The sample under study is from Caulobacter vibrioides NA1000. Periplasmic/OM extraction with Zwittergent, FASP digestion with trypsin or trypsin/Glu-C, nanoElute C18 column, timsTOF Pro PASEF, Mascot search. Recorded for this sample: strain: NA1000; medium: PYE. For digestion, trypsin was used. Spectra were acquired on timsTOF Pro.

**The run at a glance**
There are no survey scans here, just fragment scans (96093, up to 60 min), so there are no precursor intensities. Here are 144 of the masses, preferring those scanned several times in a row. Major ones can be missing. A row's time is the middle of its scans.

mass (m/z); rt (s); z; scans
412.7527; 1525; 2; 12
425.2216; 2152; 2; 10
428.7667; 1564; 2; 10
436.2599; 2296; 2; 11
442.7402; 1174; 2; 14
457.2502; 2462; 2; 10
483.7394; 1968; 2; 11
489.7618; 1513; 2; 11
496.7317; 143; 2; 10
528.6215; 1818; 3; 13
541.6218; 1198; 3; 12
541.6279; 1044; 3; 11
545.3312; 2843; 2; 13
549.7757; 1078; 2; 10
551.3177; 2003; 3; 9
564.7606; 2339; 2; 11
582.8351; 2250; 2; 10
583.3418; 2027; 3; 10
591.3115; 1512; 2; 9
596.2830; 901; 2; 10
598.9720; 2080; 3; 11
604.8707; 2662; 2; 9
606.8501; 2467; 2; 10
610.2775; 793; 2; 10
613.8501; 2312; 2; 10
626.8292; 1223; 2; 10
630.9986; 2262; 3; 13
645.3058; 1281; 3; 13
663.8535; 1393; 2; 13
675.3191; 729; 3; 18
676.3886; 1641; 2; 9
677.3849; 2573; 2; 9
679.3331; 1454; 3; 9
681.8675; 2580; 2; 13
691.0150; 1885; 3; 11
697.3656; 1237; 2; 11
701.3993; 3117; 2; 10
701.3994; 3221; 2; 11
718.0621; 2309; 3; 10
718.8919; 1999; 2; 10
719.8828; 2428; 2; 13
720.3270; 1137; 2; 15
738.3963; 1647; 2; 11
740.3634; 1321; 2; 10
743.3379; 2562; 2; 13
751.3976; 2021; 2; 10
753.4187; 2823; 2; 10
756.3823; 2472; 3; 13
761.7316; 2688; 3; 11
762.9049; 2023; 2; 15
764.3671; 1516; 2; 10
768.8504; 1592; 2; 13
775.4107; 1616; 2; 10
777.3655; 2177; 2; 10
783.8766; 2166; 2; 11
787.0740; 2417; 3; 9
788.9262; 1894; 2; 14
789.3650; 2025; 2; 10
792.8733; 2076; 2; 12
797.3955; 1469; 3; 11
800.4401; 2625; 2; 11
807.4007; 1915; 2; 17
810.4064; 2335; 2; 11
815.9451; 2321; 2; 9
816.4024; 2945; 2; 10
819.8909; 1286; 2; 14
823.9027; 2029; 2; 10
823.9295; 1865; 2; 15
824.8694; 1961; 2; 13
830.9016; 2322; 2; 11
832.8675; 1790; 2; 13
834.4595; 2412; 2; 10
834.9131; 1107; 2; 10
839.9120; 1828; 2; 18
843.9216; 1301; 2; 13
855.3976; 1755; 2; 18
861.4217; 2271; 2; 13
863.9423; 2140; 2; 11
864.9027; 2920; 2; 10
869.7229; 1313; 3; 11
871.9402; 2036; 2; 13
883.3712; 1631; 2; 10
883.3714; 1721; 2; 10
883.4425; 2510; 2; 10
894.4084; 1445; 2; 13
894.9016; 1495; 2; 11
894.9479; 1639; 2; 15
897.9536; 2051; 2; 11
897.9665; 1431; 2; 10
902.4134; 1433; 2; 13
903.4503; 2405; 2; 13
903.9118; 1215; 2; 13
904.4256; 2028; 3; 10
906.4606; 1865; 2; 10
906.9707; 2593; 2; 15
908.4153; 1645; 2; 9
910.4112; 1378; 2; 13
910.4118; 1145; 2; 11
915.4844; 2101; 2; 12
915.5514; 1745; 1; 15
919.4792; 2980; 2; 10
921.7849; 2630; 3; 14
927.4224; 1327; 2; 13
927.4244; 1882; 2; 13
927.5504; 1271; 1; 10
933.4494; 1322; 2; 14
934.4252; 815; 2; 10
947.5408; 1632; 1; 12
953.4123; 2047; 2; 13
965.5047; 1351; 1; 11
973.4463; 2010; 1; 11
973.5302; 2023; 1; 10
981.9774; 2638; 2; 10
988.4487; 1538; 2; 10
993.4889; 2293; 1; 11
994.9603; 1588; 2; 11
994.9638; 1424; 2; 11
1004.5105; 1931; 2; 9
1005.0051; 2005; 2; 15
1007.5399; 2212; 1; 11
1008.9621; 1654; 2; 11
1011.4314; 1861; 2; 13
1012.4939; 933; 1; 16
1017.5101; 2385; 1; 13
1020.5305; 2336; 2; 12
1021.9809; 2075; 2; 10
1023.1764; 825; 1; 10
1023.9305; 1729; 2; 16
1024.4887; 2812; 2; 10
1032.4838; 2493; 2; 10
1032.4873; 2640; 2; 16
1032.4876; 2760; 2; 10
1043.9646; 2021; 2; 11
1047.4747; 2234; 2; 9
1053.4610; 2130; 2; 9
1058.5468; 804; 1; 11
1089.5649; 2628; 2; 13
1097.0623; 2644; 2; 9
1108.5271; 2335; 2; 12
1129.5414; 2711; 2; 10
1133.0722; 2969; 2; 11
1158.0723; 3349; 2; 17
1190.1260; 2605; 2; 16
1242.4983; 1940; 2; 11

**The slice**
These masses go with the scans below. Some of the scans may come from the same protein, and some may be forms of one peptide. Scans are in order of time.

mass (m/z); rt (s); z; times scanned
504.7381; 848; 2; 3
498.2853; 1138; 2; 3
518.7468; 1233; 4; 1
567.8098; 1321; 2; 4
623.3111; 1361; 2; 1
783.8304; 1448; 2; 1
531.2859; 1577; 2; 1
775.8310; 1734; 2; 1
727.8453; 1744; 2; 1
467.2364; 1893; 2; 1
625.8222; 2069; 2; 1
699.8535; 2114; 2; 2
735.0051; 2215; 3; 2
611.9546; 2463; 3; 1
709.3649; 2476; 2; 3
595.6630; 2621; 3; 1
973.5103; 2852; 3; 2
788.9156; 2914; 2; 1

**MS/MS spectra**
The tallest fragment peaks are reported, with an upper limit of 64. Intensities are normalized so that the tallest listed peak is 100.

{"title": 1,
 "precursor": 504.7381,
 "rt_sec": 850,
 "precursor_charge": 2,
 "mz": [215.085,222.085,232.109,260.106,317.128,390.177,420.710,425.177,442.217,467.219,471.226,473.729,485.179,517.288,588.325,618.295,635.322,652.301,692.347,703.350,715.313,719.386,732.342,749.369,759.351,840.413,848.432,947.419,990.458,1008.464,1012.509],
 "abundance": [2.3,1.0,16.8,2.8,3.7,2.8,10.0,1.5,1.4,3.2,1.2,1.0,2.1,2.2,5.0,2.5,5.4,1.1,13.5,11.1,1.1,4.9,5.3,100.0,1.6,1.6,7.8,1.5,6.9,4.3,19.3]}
What it could be: {"C[+57.0215]VGGQFQGR": "firm"}
From: Fructose-1,6-bisphosphatase (glpX, A0A0H3C840)
Peaks accounted for:
232.109	a2
260.106	b2
317.128	b3
390.177	int. GGQF
485.179	b5-17
618.295	y5-17
635.322	y5
692.347	y6
732.342	y7-17
749.369	y7
848.432	y8
1008.464	prec

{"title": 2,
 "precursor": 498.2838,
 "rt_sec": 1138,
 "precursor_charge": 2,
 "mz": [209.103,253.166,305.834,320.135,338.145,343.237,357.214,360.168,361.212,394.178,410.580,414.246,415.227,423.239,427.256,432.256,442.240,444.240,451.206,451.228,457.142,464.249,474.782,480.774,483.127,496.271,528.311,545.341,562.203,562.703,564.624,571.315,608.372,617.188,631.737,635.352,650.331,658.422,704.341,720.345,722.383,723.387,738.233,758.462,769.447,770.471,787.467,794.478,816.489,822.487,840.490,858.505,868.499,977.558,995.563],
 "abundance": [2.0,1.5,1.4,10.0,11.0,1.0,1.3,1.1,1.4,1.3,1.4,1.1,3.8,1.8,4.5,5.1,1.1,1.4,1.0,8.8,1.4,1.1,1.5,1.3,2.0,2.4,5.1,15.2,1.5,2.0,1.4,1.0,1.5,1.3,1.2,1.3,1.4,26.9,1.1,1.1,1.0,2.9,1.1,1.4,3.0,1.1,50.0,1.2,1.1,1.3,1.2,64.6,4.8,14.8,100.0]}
What it could be: {"HAEIIASVR": "firm"}
From: Fructose-1,6-bisphosphatase (glpX, A0A0H3C840)
Peaks accounted for:
209.103	b2
320.135	b3-18
338.145	b3
414.246	y4-18
415.227	y4-17
427.256	int. AEII
432.256	y4
451.228	b4
528.311	y5-17
545.341	y5
635.352	b6
658.422	y6
722.383	b7
787.467	y7
840.490	y8-18
858.505	y8
995.563	prec

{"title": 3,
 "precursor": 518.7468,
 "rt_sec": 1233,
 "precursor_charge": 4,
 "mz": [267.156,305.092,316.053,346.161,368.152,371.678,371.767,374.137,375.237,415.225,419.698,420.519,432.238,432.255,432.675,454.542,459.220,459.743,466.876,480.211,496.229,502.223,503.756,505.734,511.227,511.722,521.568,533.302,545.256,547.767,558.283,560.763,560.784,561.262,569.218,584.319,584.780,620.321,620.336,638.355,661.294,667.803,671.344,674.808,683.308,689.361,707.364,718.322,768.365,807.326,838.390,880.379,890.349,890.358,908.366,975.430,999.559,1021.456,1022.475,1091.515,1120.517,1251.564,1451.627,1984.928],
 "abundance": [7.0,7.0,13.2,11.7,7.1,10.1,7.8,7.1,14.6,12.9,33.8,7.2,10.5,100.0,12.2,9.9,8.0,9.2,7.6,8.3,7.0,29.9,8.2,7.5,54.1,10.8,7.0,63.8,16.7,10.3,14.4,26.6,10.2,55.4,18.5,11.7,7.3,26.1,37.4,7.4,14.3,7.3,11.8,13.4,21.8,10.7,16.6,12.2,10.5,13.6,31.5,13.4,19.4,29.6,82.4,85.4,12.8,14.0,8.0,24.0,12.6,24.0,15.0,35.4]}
What it could be: {"DGC[+57.0215]VHTHTLVMNSSTGTVR": "firm"}
From: Fructose-1,6-bisphosphatase (glpX, A0A0H3C840)
Peaks accounted for:
267.156	y5(2+)
305.092	a3
375.237	y3
415.225	y4-17
432.255	y4
502.223	b9-18(2+)
511.227	b9(2+)
533.302	y5
560.763	b10(2+)
569.218	b5
620.336	y6
683.308	b12(2+)
689.361	y7-18
707.364	y7
718.322	b13-17(2+)
807.326	b7
890.358	b8-18
908.366	b8
1021.456	b9
1120.517	b10
1251.564	b11

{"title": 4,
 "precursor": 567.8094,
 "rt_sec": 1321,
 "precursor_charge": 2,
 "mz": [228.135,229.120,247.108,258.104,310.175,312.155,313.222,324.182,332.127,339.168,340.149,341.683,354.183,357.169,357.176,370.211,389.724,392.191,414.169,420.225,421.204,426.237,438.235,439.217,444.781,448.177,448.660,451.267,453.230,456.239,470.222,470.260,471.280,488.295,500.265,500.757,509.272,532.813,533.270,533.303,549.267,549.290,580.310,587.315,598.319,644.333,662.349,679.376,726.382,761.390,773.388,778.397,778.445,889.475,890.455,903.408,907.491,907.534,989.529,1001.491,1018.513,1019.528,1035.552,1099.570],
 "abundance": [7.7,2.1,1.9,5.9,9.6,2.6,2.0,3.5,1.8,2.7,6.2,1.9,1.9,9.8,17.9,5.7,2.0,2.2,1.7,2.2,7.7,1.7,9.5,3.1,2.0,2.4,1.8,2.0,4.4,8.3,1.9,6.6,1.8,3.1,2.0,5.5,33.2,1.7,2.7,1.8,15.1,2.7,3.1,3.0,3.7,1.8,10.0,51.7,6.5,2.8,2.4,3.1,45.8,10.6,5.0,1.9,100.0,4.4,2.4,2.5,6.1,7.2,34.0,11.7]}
What it could be: {"VQEVLQQYK": "firm"}
From: ATP synthase subunit beta (atpD, Q9A2V9)
Peaks accounted for:
228.135	b2
229.120	int. EV
310.175	y2
339.168	b3-18
340.149	b3-17
357.176	b3
370.211	int. LQQ
389.724	y6(2+)
420.225	y3-18
421.204	y3-17
438.235	y3
439.217	b4-17
456.239	b4
470.260	int. QEVL
509.272	y8-18(2+)
533.270	int. LQQY
549.267	y4-17
662.349	y5-17
679.376	y5
778.445	y6
889.475	y7-18
890.455	y7-17
907.491	y7
1018.513	y8-17
1035.552	y8

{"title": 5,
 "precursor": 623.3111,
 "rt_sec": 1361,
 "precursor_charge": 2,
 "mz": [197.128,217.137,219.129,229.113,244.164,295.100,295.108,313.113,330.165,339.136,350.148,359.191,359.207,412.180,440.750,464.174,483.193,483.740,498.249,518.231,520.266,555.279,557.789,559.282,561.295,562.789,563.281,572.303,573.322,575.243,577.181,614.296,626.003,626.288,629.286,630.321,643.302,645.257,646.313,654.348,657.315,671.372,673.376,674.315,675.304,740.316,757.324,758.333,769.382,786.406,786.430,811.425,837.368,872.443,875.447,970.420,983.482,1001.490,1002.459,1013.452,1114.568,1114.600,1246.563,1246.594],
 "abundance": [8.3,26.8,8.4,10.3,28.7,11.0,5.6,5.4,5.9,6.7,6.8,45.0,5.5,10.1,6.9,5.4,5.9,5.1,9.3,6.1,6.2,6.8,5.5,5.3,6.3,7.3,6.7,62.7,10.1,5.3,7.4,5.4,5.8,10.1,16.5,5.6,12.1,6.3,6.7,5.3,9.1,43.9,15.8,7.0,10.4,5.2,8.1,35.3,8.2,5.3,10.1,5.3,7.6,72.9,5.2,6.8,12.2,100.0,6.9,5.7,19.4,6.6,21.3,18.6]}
What it could be: {"MIESNVNVDPK": "firm"}
From: ATP synthase subunit beta (atpD, Q9A2V9)
Peaks accounted for:
217.137	a2
244.164	y2
330.165	int. IES
359.191	y3
555.279	y5-17
557.789	y10(2+)
572.303	y5
575.243	b5
614.296	prec-18(2+)
654.348	y6-17
671.372	y6
674.315	b6
872.443	y8
983.482	y9-18
1001.490	y9
1002.459	b9
1114.568	y10

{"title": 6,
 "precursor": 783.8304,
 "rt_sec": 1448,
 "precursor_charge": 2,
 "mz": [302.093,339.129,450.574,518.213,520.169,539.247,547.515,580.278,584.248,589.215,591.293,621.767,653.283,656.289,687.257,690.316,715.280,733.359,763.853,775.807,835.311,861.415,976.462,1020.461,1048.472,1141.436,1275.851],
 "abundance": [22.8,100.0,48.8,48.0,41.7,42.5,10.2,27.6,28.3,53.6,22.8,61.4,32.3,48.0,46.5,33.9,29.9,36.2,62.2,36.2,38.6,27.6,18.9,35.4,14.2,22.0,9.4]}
What it could be: {"GDEM[+15.9949]AADQAAVDAMR": "good"}
From: Fructose-1,6-bisphosphatase (glpX, A0A0H3C840)
Peaks accounted for:
302.093	b3
520.169	b5
591.293	y5
733.359	y7
861.415	y8
976.462	y9

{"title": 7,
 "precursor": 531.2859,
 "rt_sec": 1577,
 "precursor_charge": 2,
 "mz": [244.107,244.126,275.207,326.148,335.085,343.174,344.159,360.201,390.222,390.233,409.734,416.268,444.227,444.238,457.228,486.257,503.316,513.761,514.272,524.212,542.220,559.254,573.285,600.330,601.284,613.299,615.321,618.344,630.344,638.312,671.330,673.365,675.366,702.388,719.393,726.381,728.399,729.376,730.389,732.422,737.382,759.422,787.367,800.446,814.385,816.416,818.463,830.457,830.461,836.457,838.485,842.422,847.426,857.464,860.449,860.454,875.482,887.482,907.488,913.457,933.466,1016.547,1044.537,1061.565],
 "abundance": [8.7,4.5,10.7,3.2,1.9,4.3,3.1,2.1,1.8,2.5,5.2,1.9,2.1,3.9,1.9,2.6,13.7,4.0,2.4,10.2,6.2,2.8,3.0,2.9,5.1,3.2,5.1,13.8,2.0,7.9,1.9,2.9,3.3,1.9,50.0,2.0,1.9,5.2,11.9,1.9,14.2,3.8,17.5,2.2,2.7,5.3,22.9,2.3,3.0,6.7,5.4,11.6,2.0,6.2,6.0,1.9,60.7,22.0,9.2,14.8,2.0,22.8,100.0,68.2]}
What it could be: {"WGVTDLDKK": "firm"}
From: Fructose-1,6-bisphosphatase (glpX, A0A0H3C840)
Peaks accounted for:
244.107	b2
275.207	y2
343.174	b3
360.201	y6(2+)
390.233	y3
409.734	y7(2+)
444.227	b4
503.316	y4
559.254	b5
600.330	y5-18
618.344	y5
719.393	y6
787.367	b7
800.446	y7-18
818.463	y7
857.464	y8-18
875.482	y8
1061.565	prec

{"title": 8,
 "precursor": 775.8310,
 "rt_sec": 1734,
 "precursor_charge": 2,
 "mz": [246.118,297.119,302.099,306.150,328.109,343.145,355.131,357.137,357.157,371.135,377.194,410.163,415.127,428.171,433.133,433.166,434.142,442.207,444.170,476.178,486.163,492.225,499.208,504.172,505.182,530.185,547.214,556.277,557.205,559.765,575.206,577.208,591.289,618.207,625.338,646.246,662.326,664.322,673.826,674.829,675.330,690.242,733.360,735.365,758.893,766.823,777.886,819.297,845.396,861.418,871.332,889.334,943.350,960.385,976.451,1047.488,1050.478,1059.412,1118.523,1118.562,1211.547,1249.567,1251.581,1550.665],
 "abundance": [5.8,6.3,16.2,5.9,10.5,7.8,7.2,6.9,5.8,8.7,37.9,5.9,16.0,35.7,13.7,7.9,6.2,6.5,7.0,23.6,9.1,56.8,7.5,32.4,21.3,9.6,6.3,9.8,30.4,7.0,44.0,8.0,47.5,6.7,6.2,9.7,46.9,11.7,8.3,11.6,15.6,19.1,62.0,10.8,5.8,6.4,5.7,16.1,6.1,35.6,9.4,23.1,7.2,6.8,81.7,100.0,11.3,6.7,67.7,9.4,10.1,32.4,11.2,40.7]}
Compared with scan 6, the neutral mass is about 16.00 Da lighter. The peaks in common include scan 6's b3, y5, y7, y8 and y9. Moved by the same mass: scan 6's b5 to 504.172.
What it could be: {"GDEMAADQAAVDAMR": "firm"}
From: Fructose-1,6-bisphosphatase (glpX, A0A0H3C840)
Peaks accounted for:
302.099	b3
377.194	y3
415.127	b4-18
433.133	b4
476.178	a5
486.163	b5-18
492.225	y4
504.172	b5
547.214	a6
557.205	b6-18
559.765	y11(2+)
575.206	b6
591.289	y5
662.326	y6
690.242	b7
733.360	y7
766.823	prec-18(2+)
861.418	y8
871.332	b9-18
889.334	b9
943.350	b10-17
960.385	b10
976.451	y9
1047.488	y10
1118.523	y11
1249.567	y12

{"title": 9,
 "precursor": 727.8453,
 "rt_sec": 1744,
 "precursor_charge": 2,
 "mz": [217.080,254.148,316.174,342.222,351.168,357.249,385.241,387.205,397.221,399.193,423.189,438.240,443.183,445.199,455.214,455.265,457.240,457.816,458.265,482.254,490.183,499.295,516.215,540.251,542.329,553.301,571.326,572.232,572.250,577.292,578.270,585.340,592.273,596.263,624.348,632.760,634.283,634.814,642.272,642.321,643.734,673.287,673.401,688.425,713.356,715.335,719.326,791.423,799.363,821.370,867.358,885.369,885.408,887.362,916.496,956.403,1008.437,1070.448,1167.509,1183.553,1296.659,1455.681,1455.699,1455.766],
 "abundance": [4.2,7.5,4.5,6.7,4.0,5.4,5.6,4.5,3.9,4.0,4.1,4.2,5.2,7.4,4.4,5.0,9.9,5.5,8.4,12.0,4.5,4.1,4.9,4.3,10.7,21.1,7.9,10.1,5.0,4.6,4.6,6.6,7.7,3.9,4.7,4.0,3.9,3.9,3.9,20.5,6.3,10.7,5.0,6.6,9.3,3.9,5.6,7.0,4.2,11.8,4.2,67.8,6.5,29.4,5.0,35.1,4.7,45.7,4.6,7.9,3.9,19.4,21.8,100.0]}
What it could be: {"GTLLNAPDTYM[+15.9949]DK": "firm"}
From: Fructose-1,6-bisphosphatase (glpX, A0A0H3C840)
Peaks accounted for:
254.148	b3-18
357.249	a4
385.241	b4
443.183	y7(2+)
482.254	b5-17
499.295	b5
553.301	b6-17
572.232	y4
592.273	y10(2+)
673.287	y5
719.326	prec-17(2+)
821.370	y7-64
867.358	y7-18
885.369	y7
956.403	y8
1070.448	y9
1183.553	y10

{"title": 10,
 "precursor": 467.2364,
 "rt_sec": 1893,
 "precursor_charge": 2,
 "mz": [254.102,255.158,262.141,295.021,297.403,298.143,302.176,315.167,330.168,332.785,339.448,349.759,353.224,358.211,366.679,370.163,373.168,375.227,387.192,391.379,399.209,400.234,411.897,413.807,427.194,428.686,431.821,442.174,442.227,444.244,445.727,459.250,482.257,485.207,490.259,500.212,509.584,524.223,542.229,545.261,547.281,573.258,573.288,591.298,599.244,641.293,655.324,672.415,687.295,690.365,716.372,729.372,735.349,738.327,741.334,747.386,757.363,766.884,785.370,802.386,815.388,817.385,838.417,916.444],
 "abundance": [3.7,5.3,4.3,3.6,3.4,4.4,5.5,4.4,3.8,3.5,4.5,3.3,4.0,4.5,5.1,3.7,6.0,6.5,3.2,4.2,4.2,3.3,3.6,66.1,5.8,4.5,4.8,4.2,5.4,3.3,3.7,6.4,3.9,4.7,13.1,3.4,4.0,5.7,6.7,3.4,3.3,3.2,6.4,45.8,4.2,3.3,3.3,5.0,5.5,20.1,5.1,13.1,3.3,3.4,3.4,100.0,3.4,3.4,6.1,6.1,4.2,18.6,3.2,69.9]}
Against scan 7, the neutral mass is about 128.10 Da lighter. Shifted by that mass: that scan's y3 to 262.141 (y2 here), y4 to 375.227 (y3 here), y6 to 591.298 (y5 here), y7 to 690.365 (y6 here), y8 to 747.386 (y7 here).
What it could be: {"WGVTDLDK": "firm"}
From: Fructose-1,6-bisphosphatase (glpX, A0A0H3C840)
Peaks accounted for:
262.141	y2
330.168	int. TDL
375.227	y3
490.259	y4
573.288	y5-18
591.298	y5
690.365	y6
729.372	y7-18
747.386	y7

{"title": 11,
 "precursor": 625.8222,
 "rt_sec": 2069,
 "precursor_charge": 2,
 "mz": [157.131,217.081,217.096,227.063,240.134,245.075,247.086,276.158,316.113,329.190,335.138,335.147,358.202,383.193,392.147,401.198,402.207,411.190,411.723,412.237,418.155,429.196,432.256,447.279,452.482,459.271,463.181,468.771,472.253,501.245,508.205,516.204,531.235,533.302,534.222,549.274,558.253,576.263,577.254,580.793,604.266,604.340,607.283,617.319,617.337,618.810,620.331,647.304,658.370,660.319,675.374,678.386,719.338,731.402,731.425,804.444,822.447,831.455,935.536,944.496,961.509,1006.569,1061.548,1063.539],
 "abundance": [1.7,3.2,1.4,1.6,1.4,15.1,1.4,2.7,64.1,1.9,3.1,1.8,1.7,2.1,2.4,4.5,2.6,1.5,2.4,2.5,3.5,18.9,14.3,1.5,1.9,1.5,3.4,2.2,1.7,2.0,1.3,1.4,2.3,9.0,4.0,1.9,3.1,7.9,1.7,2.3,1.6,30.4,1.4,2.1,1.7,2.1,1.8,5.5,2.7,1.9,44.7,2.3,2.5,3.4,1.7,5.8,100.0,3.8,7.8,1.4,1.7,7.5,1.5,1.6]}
What it could be: {"DEAIFAATGVTR": "firm"}
From: Fructose-1,6-bisphosphatase (glpX, A0A0H3C840)
Peaks accounted for:
217.081	a2
227.063	b2-18
245.075	b2
316.113	b3
329.190	y7-18(2+)
358.202	y3-17
411.190	b4-18
411.723	y8(2+)
429.196	b4
432.256	y4
459.271	y9-18(2+)
533.302	y5
558.253	b5-18
576.263	b5
604.340	y6
617.319	prec-17(2+)
647.304	b6
675.374	y7
804.444	y8-18
822.447	y8
935.536	y9
1006.569	y10

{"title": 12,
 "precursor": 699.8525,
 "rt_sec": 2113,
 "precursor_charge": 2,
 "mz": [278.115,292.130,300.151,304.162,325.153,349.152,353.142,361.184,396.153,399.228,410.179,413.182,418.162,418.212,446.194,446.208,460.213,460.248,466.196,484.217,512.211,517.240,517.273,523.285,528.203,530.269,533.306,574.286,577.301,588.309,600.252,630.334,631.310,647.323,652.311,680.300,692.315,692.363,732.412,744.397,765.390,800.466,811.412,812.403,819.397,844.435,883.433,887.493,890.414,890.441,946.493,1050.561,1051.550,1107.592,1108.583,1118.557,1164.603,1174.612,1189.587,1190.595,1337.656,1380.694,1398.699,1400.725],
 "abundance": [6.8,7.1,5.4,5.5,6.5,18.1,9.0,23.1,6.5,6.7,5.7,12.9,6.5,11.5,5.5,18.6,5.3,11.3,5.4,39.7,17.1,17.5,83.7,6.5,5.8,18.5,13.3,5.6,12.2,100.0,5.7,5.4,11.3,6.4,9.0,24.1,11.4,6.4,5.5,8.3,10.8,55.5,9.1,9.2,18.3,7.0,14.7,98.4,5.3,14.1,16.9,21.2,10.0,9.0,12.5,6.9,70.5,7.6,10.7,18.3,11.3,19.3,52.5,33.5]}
What it could be: {"AYGGYSVLAGVGER": "firm"}
From: ATP synthase subunit beta (atpD, Q9A2V9)
Peaks accounted for:
278.115	int. YGG
292.130	b3
304.162	y2
349.152	b4
361.184	y3
460.248	y4
484.217	a5
512.211	b5
517.273	y5
574.286	y12-17(2+)
588.309	y6
680.300	b7-18
800.466	y8
887.493	y9
1050.561	y10
1107.592	y11
1164.603	y12
1398.699	prec

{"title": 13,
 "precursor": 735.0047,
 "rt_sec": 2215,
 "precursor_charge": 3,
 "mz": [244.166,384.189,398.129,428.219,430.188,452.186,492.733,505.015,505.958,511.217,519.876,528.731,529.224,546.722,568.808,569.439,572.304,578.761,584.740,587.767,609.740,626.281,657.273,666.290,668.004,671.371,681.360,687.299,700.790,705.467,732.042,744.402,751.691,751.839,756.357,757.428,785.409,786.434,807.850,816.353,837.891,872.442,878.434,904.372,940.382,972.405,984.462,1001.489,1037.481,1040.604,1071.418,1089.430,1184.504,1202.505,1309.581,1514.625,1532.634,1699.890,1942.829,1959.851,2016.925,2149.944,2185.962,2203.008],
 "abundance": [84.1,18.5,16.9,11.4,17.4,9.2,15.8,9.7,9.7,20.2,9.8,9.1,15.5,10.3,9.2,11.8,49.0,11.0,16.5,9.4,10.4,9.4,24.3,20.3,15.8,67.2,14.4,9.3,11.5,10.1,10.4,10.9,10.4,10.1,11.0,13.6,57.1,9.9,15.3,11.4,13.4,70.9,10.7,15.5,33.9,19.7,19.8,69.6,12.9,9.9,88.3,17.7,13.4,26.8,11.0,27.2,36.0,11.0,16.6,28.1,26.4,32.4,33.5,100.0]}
Compared with scan 5, this peptide measures about 957.38 Da heavier. The peaks in common include that scan's y2, y5, y6, y8 and y9. Shifted by that mass: that scan's b5 to 1532.634 (b13 here), b9 to 1959.851 (b17 here).
What it could be: {"EGNDLYHEMIESNVNVDPK": "firm"}
From: ATP synthase subunit beta (atpD, Q9A2V9)
Peaks accounted for:
244.166	y2
398.129	b4-18
428.219	y8-17(2+)
492.733	y9-17(2+)
511.217	b5-18
529.224	b5
572.304	y5
657.273	b11-18(2+)
666.290	b11(2+)
671.371	y6
700.790	b12-18(2+)
756.357	y13(2+)
785.409	y7
807.850	b14-17(2+)
816.353	b14(2+)
837.891	y14(2+)
872.442	y8
940.382	b8-18
984.462	y9-17
1001.489	y9
1037.481	y18(2+)
1071.418	b9-18
1089.430	b9
1184.504	b10-18
1202.505	b10
1514.625	b13-18
1532.634	b13
1942.829	b17-17
1959.851	b17
2016.925	y17
2203.008	prec

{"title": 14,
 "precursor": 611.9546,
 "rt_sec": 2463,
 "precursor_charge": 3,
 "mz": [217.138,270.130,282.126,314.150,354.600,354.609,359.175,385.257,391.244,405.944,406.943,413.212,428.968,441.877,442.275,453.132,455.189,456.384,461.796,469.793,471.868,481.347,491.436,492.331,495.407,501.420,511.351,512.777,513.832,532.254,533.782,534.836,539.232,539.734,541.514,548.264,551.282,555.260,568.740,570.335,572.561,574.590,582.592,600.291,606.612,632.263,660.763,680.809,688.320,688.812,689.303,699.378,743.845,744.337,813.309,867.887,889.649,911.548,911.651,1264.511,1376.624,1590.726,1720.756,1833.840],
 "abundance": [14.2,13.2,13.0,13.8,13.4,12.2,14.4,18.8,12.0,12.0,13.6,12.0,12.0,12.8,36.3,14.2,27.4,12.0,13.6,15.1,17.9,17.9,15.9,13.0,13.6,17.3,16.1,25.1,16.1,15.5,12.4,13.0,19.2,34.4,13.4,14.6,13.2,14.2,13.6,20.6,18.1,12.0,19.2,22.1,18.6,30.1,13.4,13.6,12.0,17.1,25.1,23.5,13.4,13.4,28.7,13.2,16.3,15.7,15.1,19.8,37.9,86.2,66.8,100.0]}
What it could be: {"IMNVIGEPIDEQGPIR with an iron(III) ion in place of three protons (+52.911 Da); the site is not settled": "good"}
From: ATP synthase subunit beta (atpD, Q9A2V9)
Peaks accounted for:
217.138	a2
359.175	b3
385.257	y3
442.275	y4
512.777	y9(2+)
570.335	y5
632.263	y11(2+)
688.812	y12(2+)
699.378	y6
1264.511	b11
1720.756	y15
1833.840	prec

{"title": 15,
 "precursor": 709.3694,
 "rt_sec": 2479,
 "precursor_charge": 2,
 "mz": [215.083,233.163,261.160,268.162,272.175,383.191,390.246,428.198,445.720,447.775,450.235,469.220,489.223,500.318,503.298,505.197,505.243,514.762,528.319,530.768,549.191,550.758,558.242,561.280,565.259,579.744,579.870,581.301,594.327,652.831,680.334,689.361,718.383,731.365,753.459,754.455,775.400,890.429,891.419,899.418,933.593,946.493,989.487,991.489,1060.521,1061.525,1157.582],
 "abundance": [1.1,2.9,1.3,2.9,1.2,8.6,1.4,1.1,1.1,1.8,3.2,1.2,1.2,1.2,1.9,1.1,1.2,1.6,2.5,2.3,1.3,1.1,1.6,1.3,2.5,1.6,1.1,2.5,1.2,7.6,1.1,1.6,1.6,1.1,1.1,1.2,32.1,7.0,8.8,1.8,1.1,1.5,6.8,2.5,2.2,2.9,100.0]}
What it could be: {"IFPAVDPLDSTSR": "firm"}
From: ATP synthase subunit beta (atpD, Q9A2V9)
Peaks accounted for:
233.163	a2
261.160	b2
383.191	int. PAVD
445.720	y8(2+)
450.235	y4
528.319	b5
530.768	y10(2+)
565.259	y5
652.831	y12(2+)
775.400	y7
890.429	y8
989.487	y9
1060.521	y10
1061.525	y10+i
1157.582	y11

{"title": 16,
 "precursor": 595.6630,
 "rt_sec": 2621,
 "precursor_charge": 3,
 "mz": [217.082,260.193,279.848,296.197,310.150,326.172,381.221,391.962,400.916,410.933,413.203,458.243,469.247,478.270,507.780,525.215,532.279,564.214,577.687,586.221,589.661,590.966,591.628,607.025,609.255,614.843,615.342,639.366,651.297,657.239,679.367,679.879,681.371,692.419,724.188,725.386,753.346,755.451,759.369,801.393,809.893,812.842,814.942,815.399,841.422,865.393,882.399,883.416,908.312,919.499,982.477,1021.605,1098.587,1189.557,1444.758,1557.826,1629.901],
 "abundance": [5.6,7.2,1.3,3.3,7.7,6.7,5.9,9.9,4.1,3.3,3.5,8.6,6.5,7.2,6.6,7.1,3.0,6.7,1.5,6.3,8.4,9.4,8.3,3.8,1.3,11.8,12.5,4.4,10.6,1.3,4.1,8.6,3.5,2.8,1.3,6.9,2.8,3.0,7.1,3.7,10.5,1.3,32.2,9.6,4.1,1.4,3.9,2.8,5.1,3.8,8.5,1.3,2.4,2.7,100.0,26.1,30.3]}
What it could be: {"GVALSEITVC[+57.0215]VLDRPR": "firm"}
From: Fructose-1,6-bisphosphatase (glpX, A0A0H3C840)
Peaks accounted for:
217.082	int. SE
458.243	y7(2+)
507.780	y8(2+)
589.661	prec-18(3+)
614.843	y10(2+)
615.342	y10(2+)+i
639.366	y5-17
679.367	y11(2+)
755.451	y6
814.942	y14(2+)
1444.758	y12
1557.826	y13

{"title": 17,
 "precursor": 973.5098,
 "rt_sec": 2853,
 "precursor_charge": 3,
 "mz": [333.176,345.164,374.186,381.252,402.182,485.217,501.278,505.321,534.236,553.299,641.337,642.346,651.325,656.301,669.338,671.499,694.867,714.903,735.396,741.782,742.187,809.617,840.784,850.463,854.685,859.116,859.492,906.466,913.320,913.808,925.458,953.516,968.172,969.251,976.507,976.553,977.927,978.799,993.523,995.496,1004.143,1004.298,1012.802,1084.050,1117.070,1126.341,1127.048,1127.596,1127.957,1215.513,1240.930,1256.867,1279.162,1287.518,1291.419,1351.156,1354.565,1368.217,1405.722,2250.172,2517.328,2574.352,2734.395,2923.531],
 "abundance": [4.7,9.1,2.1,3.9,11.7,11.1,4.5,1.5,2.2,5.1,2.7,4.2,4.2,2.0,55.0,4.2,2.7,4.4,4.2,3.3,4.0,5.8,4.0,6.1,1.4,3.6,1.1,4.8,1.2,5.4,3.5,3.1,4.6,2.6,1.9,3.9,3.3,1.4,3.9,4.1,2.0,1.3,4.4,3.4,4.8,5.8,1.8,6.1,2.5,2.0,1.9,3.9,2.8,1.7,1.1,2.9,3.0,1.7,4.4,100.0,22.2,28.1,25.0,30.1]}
What it could be: {"IAC[+57.0215]GPGLPAGVIDLDRSPAENIQAVADAK": "good"}
From: Fructose-1,6-bisphosphatase (glpX, A0A0H3C840)
Peaks accounted for:
333.176	y3
345.164	b3
374.186	a4
402.182	b4
553.299	int. PAGVID
651.325	b7-18
669.338	b7
735.396	y14(2+)
993.523	b11
995.496	b20(2+)
1117.070	y22-17(2+)
1279.162	y26-17(2+)
2250.172	y22
2517.328	y25
2574.352	y26
2734.395	y27

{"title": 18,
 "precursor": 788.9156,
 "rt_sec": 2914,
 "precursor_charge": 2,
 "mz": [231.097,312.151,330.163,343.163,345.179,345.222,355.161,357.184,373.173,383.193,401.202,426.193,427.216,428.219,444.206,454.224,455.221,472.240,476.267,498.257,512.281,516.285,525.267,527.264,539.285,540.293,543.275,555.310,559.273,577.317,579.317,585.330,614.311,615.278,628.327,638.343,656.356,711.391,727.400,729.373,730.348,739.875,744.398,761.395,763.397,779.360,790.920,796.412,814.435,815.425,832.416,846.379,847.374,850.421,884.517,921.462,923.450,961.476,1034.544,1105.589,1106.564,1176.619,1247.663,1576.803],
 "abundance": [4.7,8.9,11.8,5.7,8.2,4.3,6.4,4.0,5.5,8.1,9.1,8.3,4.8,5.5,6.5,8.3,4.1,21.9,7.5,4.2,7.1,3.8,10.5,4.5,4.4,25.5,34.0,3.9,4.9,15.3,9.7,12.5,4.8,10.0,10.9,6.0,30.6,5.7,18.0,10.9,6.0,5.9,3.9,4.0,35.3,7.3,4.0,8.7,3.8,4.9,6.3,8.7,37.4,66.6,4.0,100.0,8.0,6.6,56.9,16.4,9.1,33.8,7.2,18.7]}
What it could be: {"VTEAAAIASWTMLGR": "firm"}
From: Fructose-1,6-bisphosphatase (glpX, A0A0H3C840)
Peaks accounted for:
231.097	int. TE
312.151	b3-18
330.163	b3
343.163	int. EAAA
345.222	y3
373.173	int. TEAA
383.193	b4-18
401.202	b4
454.224	b5-18
472.240	b5
476.267	y4
525.267	b6-18
543.275	b6
577.317	y5
638.343	b7-18
656.356	b7
727.400	b8
763.397	y6
796.412	b9-18
814.435	b9
832.416	y7-18
850.421	y7
921.462	y8
1034.544	y9
1105.589	y10
1176.619	y11
1247.663	y12

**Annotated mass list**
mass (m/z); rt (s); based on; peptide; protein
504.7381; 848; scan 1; C[+57.0215]VGGQFQGR; glpX
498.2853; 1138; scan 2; HAEIIASVR; glpX
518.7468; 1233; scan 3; DGC[+57.0215]VHTHTLVMNSSTGTVR; glpX
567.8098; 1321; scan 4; VQEVLQQYK; atpD
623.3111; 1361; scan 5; MIESNVNVDPK; atpD
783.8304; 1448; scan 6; GDEM[+15.9949]AADQAAVDAMR; glpX
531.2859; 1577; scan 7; WGVTDLDKK; glpX
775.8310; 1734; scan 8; GDEMAADQAAVDAMR; glpX
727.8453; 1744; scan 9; GTLLNAPDTYM[+15.9949]DK; glpX
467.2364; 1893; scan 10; WGVTDLDK; glpX
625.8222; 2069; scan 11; DEAIFAATGVTR; glpX
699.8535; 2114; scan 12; AYGGYSVLAGVGER; atpD
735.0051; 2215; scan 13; EGNDLYHEMIESNVNVDPK; atpD
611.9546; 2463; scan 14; IMNVIGEPIDEQGPIR with an iron(III) ion in place of three protons (+52.911 Da); the site is not settled; atpD
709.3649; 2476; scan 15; IFPAVDPLDSTSR; atpD
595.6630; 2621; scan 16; GVALSEITVC[+57.0215]VLDRPR; glpX
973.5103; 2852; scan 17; IAC[+57.0215]GPGLPAGVIDLDRSPAENIQAVADAK; glpX
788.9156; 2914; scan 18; VTEAAAIASWTMLGR; glpX

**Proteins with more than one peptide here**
- Scans 1, 2, 3, 6, 7, 8, 9, 10, 11, 16, 17 and 18: 11 peptides of Fructose-1,6-bisphosphatase (glpX, A0A0H3C840). These scans cover residues 17-46, 115-181, 229-237, 252-260, 269-280 and 291-309 of its 317 residues.
- Scans 4, 5, 12, 13, 14 and 15: 6 peptides of ATP synthase subunit beta (atpD, Q9A2V9). These scans cover residues 150-165, 232-245, 248-266, 406-418 and 436-444 of its 539 residues.